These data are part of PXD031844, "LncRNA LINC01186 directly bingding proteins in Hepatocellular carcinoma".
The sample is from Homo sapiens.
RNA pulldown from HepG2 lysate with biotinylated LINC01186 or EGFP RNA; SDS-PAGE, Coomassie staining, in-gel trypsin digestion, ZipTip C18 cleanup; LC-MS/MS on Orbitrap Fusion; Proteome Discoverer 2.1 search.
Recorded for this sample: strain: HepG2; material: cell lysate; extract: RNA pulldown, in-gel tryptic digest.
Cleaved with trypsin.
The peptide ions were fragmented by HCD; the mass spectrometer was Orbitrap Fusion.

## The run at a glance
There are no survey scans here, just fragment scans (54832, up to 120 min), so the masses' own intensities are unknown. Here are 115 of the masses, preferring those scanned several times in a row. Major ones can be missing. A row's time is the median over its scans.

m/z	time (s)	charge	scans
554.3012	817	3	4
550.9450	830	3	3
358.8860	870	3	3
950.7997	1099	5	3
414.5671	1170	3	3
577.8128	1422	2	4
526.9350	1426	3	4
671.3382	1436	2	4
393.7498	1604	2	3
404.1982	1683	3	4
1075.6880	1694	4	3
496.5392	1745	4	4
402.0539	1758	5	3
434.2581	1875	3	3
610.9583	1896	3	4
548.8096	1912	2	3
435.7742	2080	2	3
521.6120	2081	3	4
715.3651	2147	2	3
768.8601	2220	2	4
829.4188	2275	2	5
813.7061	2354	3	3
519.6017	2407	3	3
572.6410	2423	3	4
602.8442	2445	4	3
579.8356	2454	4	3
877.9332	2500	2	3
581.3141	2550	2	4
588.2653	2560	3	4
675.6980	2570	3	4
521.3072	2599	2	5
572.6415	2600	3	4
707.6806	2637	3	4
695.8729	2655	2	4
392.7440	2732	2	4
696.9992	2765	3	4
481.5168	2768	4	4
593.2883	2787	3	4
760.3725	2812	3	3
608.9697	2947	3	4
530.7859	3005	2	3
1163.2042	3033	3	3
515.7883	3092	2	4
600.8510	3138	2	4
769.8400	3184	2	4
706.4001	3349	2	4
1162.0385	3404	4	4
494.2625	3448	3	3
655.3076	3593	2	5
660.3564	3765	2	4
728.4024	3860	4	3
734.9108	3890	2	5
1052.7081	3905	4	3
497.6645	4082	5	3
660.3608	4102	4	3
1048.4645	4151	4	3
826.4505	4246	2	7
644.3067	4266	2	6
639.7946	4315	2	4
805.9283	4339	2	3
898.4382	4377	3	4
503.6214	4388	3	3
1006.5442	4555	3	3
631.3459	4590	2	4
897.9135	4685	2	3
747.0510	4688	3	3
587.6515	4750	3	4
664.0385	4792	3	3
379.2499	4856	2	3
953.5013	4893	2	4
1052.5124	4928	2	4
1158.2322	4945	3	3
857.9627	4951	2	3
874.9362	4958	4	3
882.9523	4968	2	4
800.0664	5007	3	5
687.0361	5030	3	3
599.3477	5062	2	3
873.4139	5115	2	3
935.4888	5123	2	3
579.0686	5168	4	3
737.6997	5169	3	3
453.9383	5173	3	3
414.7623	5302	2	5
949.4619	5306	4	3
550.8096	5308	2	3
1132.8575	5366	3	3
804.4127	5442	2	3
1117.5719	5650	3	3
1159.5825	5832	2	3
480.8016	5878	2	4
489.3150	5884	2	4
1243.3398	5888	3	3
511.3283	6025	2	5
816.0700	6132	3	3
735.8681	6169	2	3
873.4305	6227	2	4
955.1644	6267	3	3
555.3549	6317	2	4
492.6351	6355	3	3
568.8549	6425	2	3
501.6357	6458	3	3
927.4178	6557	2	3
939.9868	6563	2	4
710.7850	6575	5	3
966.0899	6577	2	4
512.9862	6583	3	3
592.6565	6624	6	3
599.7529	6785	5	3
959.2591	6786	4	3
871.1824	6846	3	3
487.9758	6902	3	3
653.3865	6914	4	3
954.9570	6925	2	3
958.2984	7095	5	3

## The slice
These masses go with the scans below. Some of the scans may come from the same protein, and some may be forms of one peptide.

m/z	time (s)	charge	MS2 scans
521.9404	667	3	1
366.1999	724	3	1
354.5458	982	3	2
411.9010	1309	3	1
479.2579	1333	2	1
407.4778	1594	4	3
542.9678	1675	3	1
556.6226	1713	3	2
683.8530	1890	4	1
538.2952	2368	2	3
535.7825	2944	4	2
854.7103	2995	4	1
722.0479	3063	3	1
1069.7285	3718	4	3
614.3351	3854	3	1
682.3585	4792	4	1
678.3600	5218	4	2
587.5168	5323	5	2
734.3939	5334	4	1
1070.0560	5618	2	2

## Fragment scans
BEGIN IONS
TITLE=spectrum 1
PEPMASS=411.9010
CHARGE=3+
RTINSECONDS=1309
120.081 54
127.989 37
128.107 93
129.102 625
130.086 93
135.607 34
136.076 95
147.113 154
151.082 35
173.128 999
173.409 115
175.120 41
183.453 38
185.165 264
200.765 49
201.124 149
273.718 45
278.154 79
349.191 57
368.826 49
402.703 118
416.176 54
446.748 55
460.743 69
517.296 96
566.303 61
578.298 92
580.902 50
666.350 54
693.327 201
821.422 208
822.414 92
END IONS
Annotated peaks:
y1-H2O	129.102
y1-NH3	130.086
y1	147.113
a2	173.128
b2	201.124
y2	278.154
y3	349.191
y7-NH3++	402.703
internal DTQA	416.176
y8++	460.743
y9++	517.296
y5	578.298
y6	693.327
y7	821.422
Top hit: SILVKDTQAMK (prob. 99%)
From: Pyruvate carboxylase, mitochondrial (PC, P11498)

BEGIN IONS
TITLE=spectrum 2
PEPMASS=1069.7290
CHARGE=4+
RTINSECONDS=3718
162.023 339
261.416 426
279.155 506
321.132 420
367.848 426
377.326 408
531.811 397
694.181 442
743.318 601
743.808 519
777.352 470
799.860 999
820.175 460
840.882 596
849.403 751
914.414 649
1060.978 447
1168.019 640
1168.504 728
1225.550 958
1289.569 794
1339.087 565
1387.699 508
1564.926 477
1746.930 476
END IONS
Annotated peaks:
b13++	743.318
b14++	799.860
b15-NH3++	840.882
b15++	849.403
y21++	1168.019
y23++	1289.569
y24++	1339.087
Top hit: SKEGHSLEMENENLVENGADSDEDDNSFLKQQSPQEPK with an M+1 precursor (prob. 55%); or another sequence or form (prob. 45%)
From: LIM domain and actin-binding protein 1 (LIMA1, Q9UHB6), if the peptide is right

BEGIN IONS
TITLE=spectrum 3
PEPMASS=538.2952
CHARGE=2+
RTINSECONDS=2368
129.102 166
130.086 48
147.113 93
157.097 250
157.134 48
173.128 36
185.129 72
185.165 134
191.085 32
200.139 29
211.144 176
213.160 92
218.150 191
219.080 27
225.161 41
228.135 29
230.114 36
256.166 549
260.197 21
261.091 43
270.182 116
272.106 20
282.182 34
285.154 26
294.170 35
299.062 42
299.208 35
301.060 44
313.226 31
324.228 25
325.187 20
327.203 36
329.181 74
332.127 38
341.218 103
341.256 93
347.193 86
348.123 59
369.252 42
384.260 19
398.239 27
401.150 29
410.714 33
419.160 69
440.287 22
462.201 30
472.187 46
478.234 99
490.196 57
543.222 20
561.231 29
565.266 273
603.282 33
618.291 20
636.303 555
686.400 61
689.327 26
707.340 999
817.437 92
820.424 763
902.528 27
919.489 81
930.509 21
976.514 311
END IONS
Annotated peaks:
a2	129.102
y1-NH3	130.086
y1	147.113
b2	157.097
internal LA-CO	157.134
internal LA	185.129
internal VL-CO	185.165
internal SM-CO	191.085
y2-H2O	200.139
internal VL	213.160
y2	218.150
internal SM	219.080
internal AAS	230.114
b3	256.166
internal ME	261.091
internal GVL	270.182
y3-H2O	329.181
internal MEA	332.127
internal GVLA	341.218
a4	341.256
y3	347.193
internal SME	348.123
b4	369.252
y8++	410.714
internal ASME	419.160
b5	440.287
y4	478.234
y5	565.266
y6-H2O	618.291
y6	636.303
y7-H2O	689.327
y7	707.340
y8	820.424
y9	919.489
y10	976.514
Top hit: VGVLAASMEAK (prob. 99%)
From: LIM domain and actin-binding protein 1 (LIMA1, Q9UHB6)

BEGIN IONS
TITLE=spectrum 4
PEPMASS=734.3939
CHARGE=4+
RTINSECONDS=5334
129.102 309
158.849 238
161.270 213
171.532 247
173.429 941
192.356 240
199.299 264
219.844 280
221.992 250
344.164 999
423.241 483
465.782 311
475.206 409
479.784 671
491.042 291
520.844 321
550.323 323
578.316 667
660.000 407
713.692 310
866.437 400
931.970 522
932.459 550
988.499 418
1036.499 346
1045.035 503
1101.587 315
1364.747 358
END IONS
Annotated peaks:
b8++	423.241
b9++	479.784
a5	550.323
b5	578.316
y15++	866.437
y16++	931.970
y17++	988.499
y18++	1045.035
y19++	1101.587
Top hit: AVRNHPGLLLMDTTFRDAHQSLLATR with an M+1 precursor (prob. 60%); or another sequence or form (prob. 40%)
From: Pyruvate carboxylase, mitochondrial (PC, P11498), if the peptide is right

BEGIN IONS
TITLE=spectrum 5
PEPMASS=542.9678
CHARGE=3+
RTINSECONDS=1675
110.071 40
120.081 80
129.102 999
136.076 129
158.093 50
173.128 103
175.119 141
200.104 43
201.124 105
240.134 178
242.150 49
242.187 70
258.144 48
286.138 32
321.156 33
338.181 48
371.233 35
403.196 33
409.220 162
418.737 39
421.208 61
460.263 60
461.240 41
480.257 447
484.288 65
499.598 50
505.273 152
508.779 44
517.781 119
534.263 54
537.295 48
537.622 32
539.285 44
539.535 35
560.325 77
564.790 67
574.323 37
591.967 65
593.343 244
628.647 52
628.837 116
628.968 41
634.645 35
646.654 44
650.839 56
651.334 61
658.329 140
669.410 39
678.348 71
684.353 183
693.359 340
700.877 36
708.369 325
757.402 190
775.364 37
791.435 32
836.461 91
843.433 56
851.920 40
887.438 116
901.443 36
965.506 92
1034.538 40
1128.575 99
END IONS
Annotated peaks: none made
Top hit: none found

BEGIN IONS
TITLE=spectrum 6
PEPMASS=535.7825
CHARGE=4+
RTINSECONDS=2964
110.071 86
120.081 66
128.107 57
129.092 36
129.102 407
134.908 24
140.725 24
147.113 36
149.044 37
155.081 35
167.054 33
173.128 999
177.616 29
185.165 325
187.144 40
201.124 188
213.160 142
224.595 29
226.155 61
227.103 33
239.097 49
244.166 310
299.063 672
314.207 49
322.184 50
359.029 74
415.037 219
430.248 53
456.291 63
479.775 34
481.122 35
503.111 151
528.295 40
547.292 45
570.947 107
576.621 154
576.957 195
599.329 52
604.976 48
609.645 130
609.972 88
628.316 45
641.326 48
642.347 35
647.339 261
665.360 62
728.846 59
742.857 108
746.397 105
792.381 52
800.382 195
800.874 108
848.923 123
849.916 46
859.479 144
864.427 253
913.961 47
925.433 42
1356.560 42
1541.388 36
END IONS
Against scan 1, this peptide measures about 906.42 Da heavier. Shared peaks include that scan's b2 and y1. Shifted by that mass, divided by the ion's charge: scan 1's y8++ to 913.961 (y15++ here).
Annotated peaks:
immonium H	110.071
immonium F	120.081
y1-H2O	129.102
y1	147.113
a2	173.128
internal LV-CO	185.165
b2	201.124
internal LV	213.160
y2-H2O	226.155
y2	244.166
b3	314.207
y4	528.295
y14+++	576.621
y14+++ 13C	576.957
b11-H2O++	599.329
y15+++	609.645
y10++	628.316
y16+++	647.339
y5	665.360
y12++	742.857
y13++	800.382
y14++	864.427
y15++	913.961
y7	925.433
Top hit: SILVKDTQAMKEMHFHPK (prob. 99%)
From: Pyruvate carboxylase, mitochondrial (PC, P11498)

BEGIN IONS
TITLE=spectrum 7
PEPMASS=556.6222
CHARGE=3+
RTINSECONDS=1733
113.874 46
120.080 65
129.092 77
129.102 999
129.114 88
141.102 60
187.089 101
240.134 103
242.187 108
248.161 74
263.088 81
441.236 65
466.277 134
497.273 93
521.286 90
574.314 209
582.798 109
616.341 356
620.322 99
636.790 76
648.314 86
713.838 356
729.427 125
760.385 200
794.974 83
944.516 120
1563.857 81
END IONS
Annotated peaks:
immonium F	120.080
y1-H2O	129.102
b2	242.187
y2	248.161
y5	574.314
y10++	582.798
y11++	648.314
y12++	713.838
y7	760.385
Top hit: LKMMFEKGEPTQTK (prob. 90%)
From: LIM domain and actin-binding protein 1 (LIMA1, Q9UHB6)

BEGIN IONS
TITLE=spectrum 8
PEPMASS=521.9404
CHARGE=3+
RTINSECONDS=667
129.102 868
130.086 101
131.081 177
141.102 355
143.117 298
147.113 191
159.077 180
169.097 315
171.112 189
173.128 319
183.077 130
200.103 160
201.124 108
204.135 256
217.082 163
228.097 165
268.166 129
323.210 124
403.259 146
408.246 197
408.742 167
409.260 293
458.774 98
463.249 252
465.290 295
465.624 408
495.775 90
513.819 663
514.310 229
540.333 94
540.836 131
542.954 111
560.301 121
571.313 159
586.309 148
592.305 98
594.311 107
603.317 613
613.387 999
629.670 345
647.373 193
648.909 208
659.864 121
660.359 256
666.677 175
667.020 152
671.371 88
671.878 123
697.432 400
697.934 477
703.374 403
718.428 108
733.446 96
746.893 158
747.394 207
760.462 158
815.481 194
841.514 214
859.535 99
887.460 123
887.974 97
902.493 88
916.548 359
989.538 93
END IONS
Annotated peaks:
y1-H2O	129.102
y1-NH3	130.086
a2	131.081
y1	147.113
b2	159.077
b3-H2O	228.097
y7++	408.246
y11-CH4SO++	571.313
y11-H2O++	594.311
y11++	603.317
y12++	659.864
y13-CH4SO++	671.371
y13-CH4SO++ 13C	671.878
y13++	703.374
y6	718.428
y14++	746.893
y14++ 13C	747.394
y7	815.481
y9	989.538
Top hit: ASSLSESSPPKAM(ox)KK (prob. 99%)
From: LIM domain and actin-binding protein 1 (LIMA1, Q9UHB6)

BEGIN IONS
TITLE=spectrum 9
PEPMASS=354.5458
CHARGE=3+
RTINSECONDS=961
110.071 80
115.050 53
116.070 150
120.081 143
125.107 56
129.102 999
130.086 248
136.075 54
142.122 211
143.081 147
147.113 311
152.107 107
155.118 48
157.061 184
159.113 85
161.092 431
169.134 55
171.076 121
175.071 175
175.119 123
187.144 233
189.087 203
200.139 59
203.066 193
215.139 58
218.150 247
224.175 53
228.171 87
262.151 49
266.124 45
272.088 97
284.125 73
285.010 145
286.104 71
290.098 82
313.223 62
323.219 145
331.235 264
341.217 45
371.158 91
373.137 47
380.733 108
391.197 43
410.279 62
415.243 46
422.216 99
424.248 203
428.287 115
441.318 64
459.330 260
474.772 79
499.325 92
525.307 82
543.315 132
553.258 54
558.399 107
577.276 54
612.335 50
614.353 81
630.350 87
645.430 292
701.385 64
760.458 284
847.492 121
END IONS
Annotated peaks:
y1-H2O	129.102
y1-NH3	130.086
y1	147.113
a2	187.144
y2-H2O	200.139
b2	215.139
y2	218.150
internal SDS-H2O	272.088
internal SDS	290.098
y3-H2O	313.223
y6++	323.219
y3	331.235
y7++	380.733
y8-H2O++	415.243
y8++	424.248
internal SVKL	428.287
y4-H2O	441.318
y4	459.330
y9++	474.772
y5	558.399
y6	645.430
y7	760.458
y8	847.492
Top hit: LTSDSVKLAK (prob. 99%)
From: Pyruvate carboxylase, mitochondrial (PC, P11498)

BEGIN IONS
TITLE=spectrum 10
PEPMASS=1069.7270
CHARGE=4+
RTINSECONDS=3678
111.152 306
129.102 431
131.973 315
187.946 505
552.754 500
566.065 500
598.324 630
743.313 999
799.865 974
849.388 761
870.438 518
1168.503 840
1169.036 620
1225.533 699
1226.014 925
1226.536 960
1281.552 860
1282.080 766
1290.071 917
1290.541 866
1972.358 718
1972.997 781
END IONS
Annotated peaks:
y1-H2O	129.102
y5	598.324
b13++	743.313
b14++	799.865
b15++	849.388
y22++	1225.533
y23-NH3++	1281.552
y23++	1290.071
Top hit: SKEGHSLEMENENLVEN(deam)GADSDEDDNSFLKQQSPQEPK (prob. 35%); or SKEGHSLEMENENLVENGADSDEDDN(deam)SFLKQQSPQEPK (prob. 15%); or another sequence or form (prob. 50%)
From: LIM domain and actin-binding protein 1 (LIMA1, Q9UHB6), if the peptide is right

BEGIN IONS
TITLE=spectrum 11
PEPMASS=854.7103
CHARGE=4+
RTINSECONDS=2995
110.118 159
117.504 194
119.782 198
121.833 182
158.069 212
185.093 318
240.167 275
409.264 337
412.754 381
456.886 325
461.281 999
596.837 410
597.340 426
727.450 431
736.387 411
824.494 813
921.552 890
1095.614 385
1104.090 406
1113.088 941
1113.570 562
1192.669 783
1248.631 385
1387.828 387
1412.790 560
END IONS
Annotated peaks:
internal SP	185.093
y7++	412.754
y8++	461.281
y11++	596.837
y11++ 13C	597.340
y6	727.450
y7	824.494
y8	921.552
y10	1095.614
y11	1192.669
Top hit: LREGLKNQSPTEAEKPASSSLPSSPPPQLLTR (prob. 60%); or another sequence or form (prob. 40%)
From: Nuclear pore complex protein Nup88 (NUP88, Q99567), if the peptide is right

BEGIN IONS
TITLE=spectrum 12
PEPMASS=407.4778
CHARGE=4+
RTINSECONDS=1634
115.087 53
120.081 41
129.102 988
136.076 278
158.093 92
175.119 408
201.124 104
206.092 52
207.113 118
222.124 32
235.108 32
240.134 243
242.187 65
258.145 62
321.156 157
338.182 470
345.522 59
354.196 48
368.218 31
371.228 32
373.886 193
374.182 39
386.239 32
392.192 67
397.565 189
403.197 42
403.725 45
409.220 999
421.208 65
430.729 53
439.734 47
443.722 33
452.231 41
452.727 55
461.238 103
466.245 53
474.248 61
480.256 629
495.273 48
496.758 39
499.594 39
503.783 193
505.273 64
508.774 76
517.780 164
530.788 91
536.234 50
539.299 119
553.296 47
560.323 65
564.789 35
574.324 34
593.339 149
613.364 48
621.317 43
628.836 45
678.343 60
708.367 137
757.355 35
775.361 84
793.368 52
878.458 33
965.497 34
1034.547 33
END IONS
Annotated peaks: none made
Top hit: unidentified

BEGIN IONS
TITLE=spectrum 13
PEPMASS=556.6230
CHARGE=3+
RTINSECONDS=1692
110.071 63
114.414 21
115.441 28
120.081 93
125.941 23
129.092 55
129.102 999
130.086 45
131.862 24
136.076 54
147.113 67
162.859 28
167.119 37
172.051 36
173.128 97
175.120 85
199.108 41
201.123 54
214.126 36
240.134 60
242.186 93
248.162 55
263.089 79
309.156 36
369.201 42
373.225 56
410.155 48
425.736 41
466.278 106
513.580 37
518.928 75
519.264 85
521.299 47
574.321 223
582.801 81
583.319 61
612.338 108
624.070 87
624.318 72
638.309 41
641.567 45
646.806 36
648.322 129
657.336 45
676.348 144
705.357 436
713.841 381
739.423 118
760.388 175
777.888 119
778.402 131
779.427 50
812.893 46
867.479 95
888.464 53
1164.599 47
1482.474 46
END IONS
Same precursor as scan 7. Shared peaks include that scan's b2, y2, y5, y7, y10++, y11++ and y12++.
Annotated peaks:
immonium F	120.081
y1-H2O	129.102
y1-NH3	130.086
y1	147.113
b2	242.186
y2	248.162
b3	373.225
internal MMF	410.155
y13+++	518.928
y13+++ 13C	519.264
y5	574.321
y10++	582.801
b11-NH3++	638.309
y11++	648.322
y12++	713.841
y7	760.388
y13++	777.888
y8	888.464
y10	1164.599
Top hit: LKMMFEKGEPTQTK (prob. 99%)
From: LIM domain and actin-binding protein 1 (LIMA1, Q9UHB6)

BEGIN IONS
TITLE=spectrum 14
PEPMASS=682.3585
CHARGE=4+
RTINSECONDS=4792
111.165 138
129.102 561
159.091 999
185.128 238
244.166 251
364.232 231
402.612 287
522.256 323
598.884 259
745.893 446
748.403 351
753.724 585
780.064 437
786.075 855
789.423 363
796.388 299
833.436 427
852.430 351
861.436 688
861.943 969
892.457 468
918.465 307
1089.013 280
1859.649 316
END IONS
Annotated peaks:
y1-H2O	129.102
immonium W	159.091
b2	185.128
y2	244.166
internal PPPTE	522.256
y14++	745.893
y22+++	753.724
y23+++	786.075
y15++	789.423
y17-H2O++	852.430
y17++	861.436
y17++ 13C	861.943
b8	892.457
Top hit: IAWPPPTELGSSGSALEEGIKM(ox)SKPK (prob. 90%)
From: LIM domain and actin-binding protein 1 (LIMA1, Q9UHB6)

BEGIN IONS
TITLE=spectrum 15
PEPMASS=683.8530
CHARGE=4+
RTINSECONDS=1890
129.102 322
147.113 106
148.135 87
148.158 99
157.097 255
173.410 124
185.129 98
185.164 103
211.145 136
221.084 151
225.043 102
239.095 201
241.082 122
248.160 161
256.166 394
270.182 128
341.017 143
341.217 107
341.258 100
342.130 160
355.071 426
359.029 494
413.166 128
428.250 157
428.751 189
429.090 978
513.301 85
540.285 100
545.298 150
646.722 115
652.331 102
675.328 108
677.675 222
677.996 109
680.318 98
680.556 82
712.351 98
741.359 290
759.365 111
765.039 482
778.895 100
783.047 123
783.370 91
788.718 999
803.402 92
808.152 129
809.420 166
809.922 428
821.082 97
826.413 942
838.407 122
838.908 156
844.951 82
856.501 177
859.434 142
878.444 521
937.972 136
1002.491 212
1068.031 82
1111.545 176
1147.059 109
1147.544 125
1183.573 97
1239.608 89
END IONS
Against scan 3, this peptide measures about 1656.81 Da heavier. The peaks in common include scan 3's b2, b3 and y1.
Annotated peaks:
a2	129.102
y1	147.113
b2	157.097
internal LA	185.129
y2	248.160
b3	256.166
internal GVL	270.182
internal GVLA	341.217
y5	545.298
y19+++	712.351
y20+++	741.359
y13++	759.365
y21+++	765.039
y22+++	788.718
y23+++	826.413
y15++	838.407
y15++ 13C	838.908
y24+++	859.434
y25+++	878.444
y17++	937.972
y18++	1002.491
y19++	1068.031
y20++	1111.545
y21++	1147.059
Top hit: VGVLAASMEAKASSQQEKEDKPAETK (prob. 99%)
From: LIM domain and actin-binding protein 1 (LIMA1, Q9UHB6)

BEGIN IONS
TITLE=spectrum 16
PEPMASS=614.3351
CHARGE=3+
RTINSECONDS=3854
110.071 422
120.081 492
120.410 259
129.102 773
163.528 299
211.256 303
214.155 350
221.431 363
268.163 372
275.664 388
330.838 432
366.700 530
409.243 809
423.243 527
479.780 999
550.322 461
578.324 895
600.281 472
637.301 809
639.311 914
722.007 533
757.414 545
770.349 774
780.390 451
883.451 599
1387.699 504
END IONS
Annotated peaks:
immonium H	110.071
immonium F	120.081
b7++	366.700
y3	423.243
b9++	479.780
a5	550.322
b5	578.324
y5	639.311
y6	770.349
y7	883.451
Top hit: AVRNHPGLLLMDTTFR (prob. 90%)
From: Pyruvate carboxylase, mitochondrial (PC, P11498)

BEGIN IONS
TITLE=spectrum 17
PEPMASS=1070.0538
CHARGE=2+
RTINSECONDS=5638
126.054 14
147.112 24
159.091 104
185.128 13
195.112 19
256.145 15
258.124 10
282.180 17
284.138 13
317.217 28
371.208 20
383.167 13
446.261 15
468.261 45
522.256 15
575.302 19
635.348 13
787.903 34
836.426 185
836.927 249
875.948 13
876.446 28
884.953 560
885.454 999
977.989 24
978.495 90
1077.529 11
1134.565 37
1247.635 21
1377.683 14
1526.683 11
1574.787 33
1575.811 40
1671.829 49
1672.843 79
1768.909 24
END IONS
Annotated peaks:
y1	147.112
immonium W	159.091
b2	185.128
internal PP	195.112
internal WP-CO	256.145
internal AW	258.124
internal WP	284.138
y3	317.217
b3	371.208
y4	446.261
b4	468.261
internal PPPTE	522.256
y5	575.302
y16++	787.903
y17++	836.426
y17++ 13C	836.927
y18-H2O++	875.948
y18-NH3++	876.446
y18++	884.953
y18++ 13C	885.454
y19++	977.989
y11	1077.529
y12	1134.565
y13	1247.635
y16	1574.787
y17	1671.829
y17 13C	1672.843
y18	1768.909
Top hit: IAWPPPTELGSSGSALEEGIK (prob. 99%)
From: LIM domain and actin-binding protein 1 (LIMA1, Q9UHB6)

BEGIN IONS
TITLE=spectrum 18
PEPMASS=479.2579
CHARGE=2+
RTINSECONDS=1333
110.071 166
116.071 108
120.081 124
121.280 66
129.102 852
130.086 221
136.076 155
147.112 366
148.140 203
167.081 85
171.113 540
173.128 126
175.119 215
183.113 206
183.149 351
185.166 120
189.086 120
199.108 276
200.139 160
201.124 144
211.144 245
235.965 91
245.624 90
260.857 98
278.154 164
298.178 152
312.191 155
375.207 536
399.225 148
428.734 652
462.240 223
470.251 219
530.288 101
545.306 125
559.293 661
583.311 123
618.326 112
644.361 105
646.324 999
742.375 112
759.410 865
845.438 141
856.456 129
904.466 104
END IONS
Annotated peaks:
y1-H2O	129.102
y1-NH3	130.086
y1	147.112
a2	171.113
internal LS-CO	173.128
internal LS-H2O	183.113
internal PL-CO	183.149
b2	199.108
internal LS	201.124
internal PL	211.144
y2	278.154
internal PLS	298.178
b3	312.191
y3	375.207
b4	399.225
y8++	428.734
y4	462.240
parent-H2O++	470.251
y5	559.293
b6	583.311
y6	646.324
y7-NH3	742.375
y7	759.410
y8	856.456
Top hit: TPLSPSPMK (prob. 99%)
From: Cytospin-A (SPECC1L, Q69YQ0)

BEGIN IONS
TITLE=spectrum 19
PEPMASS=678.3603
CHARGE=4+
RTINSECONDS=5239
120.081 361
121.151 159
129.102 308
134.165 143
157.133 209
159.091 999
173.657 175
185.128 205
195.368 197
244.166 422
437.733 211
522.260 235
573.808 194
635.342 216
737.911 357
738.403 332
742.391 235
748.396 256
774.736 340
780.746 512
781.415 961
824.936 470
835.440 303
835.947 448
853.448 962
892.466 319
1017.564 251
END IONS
Against scan 14, the neutral mass is about 15.99 Da lighter. Recurring here: that scan's b2, b8 and y2. Shifted by that mass, divided by the ion's charge: scan 14's y14++ to 737.911, y15++ to 781.415, y17++ to 853.448, y22+++ to 748.396, y23+++ to 780.746.
Annotated peaks:
y1-H2O	129.102
a2	157.133
immonium W	159.091
b2	185.128
y2	244.166
internal PPPTE	522.260
y10++	573.808
internal PPPTEL	635.342
y14++	737.911
y22+++	748.396
y23+++	780.746
y15++	781.415
y16++	824.936
y17++	853.448
b8	892.466
y9	1017.564
Top hit: IAWPPPTELGSSGSALEEGIKMSKPK (prob. 90%)
From: LIM domain and actin-binding protein 1 (LIMA1, Q9UHB6)

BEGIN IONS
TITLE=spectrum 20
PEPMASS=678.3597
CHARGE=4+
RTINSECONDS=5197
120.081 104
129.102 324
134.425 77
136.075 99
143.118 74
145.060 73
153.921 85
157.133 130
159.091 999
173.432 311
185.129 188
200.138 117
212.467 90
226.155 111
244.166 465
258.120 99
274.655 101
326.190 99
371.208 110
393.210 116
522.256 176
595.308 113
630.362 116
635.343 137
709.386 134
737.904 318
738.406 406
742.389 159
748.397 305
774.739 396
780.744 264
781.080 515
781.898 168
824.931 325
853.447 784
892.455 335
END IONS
The same precursor as scan 19. Shared peaks include scan 19's b2, b8, y2, y14++, y16++, y17++, y22+++ and y23+++.
Annotated peaks:
y1-H2O	129.102
internal GS	145.060
a2	157.133
immonium W	159.091
b2	185.129
y2-H2O	226.155
y2	244.166
b3	371.208
internal PPPTE	522.256
internal PPTELG	595.308
y11++	630.362
internal PPPTEL	635.343
y13++	709.386
y14++	737.904
y14++ 13C	738.406
y22+++	748.397
y23+++	780.744
y23+++ 13C	781.080
y16++	824.931
y17++	853.447
b8	892.455
Top hit: IAWPPPTELGSSGSALEEGIKMSKPK (prob. 90%)
From: LIM domain and actin-binding protein 1 (LIMA1, Q9UHB6)

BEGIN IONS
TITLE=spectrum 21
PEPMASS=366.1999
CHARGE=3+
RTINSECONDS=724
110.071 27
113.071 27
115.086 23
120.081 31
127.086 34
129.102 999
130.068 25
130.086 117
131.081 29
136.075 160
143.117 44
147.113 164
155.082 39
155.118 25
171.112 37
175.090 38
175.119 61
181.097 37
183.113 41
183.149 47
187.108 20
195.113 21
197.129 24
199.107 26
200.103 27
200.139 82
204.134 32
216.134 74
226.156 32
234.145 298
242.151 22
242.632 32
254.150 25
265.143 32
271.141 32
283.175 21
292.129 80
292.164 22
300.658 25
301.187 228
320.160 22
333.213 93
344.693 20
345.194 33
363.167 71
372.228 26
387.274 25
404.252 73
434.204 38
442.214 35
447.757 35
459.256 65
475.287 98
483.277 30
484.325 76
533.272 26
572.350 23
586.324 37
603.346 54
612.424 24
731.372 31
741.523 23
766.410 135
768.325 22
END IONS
Annotated peaks:
y1-H2O	129.102
y1-NH3	130.086
immonium Y	136.075
y1	147.113
a2	175.090
y2-H2O	216.134
y2	234.145
internal AAV	242.151
internal QAA	271.141
y3	333.213
internal YQA	363.167
y4	404.252
internal YQAA	434.204
y8++	447.757
y5	475.287
y9++	483.277
y6-NH3	586.324
y6	603.346
y7	766.410
Top hit: MAKYQAAVSK (prob. 99%)
From: LIM domain and actin-binding protein 1 (LIMA1, Q9UHB6)

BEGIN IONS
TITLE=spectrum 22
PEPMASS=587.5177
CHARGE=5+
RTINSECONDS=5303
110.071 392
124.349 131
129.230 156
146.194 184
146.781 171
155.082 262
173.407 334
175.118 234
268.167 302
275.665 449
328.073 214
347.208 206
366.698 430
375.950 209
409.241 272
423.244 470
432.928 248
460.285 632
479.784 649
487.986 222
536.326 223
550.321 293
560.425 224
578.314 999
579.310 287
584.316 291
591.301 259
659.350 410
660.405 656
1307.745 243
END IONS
Relative to scan 16, the neutral mass is about 1092.57 Da heavier. The peaks in common include that scan's b5, b7++ and b9++.
Annotated peaks:
immonium H	110.071
internal PG	155.082
y1	175.118
internal PGL	268.167
y3	347.208
b7++	366.698
b8++	423.244
y4	460.285
b9++	479.784
b10++	536.326
a5	550.321
b5	578.314
b12++	659.350
y6	660.405
Top hit: AVRNHPGLLLMDTTFRDAHQSLLATR (prob. 90%)
From: Pyruvate carboxylase, mitochondrial (PC, P11498)

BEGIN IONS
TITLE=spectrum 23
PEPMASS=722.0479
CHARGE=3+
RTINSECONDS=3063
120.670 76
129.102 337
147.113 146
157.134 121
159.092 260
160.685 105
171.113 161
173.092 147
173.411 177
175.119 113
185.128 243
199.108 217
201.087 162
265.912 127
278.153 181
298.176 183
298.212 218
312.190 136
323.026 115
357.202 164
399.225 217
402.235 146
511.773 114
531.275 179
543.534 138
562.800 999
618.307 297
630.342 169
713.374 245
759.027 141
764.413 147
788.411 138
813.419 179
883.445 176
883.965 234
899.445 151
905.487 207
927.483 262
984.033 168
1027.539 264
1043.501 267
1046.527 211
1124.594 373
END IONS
Relative to scan 18, this peptide measures about 1206.62 Da heavier. Shared peaks include that scan's b2, b3 and b4.
Annotated peaks:
a2	171.113
y1	175.119
b2	199.108
internal PLS	298.176
b3	312.190
b4	399.225
b10-H2O++	511.773
y4	531.275
y11++	562.800
y5	618.307
y7	788.411
y17++	883.445
y10	1027.539
y11	1124.594
Top hit: TPLSPSPMKTPPAAAVSPMQR (prob. 90%)
From: Cytospin-A (SPECC1L, Q69YQ0)

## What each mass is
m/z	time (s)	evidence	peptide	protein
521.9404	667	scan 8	ASSLSESSPPKAM(ox)KK	LIMA1
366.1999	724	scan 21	MAKYQAAVSK	LIMA1
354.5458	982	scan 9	LTSDSVKLAK	PC
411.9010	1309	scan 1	SILVKDTQAMK	PC
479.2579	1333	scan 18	TPLSPSPMK	SPECC1L
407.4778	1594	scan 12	unlabelled	-
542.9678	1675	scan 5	unlabelled	-
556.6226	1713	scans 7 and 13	LKMMFEKGEPTQTK	LIMA1
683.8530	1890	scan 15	VGVLAASMEAKASSQQEKEDKPAETK	LIMA1
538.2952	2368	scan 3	VGVLAASMEAK	LIMA1
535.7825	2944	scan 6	SILVKDTQAMKEMHFHPK	PC
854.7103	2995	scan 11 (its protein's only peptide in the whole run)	LREGLKNQSPTEAEKPASSSLPSSPPPQLLTR (uncertain)	NUP88, if the peptide is right (rests on one peptide)
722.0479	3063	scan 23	TPLSPSPMKTPPAAAVSPMQR	SPECC1L
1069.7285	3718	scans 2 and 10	SKEGHSLEMENENLVENGADSDEDDNSFLKQQSPQEPK with an M+1 precursor (uncertain)	LIMA1, if the peptide is right
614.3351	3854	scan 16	AVRNHPGLLLMDTTFR	PC
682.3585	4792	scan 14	IAWPPPTELGSSGSALEEGIKM(ox)SKPK	LIMA1
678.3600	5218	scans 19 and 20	IAWPPPTELGSSGSALEEGIKMSKPK	LIMA1
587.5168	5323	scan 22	AVRNHPGLLLMDTTFRDAHQSLLATR	PC
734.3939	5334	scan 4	AVRNHPGLLLMDTTFRDAHQSLLATR with an M+1 precursor (uncertain)	PC, if the peptide is right
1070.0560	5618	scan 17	IAWPPPTELGSSGSALEEGIK	LIMA1

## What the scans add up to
- Scans 1, 6, 9, 16 and 22: 5 peptides of Pyruvate carboxylase, mitochondrial (PC, P11498). These scans cover residues 291-300, 556-581 and 1086-1103 of its 1178 residues. Scan 4 may belong here too.
- Scans 3, 7, 8, 13, 14, 15, 17, 19, 20 and 21: 7 peptides of LIM domain and actin-binding protein 1 (LIMA1, Q9UHB6). These scans cover residues 197-210, 271-280, 367-381, 501-526 and 530-555 of its 759 residues. Scans 2 and 10 may belong here too.
- Scans 18 and 23: 2 peptides of Cytospin-A (SPECC1L, Q69YQ0). These scans cover residues 865-885 of its 1117 residues.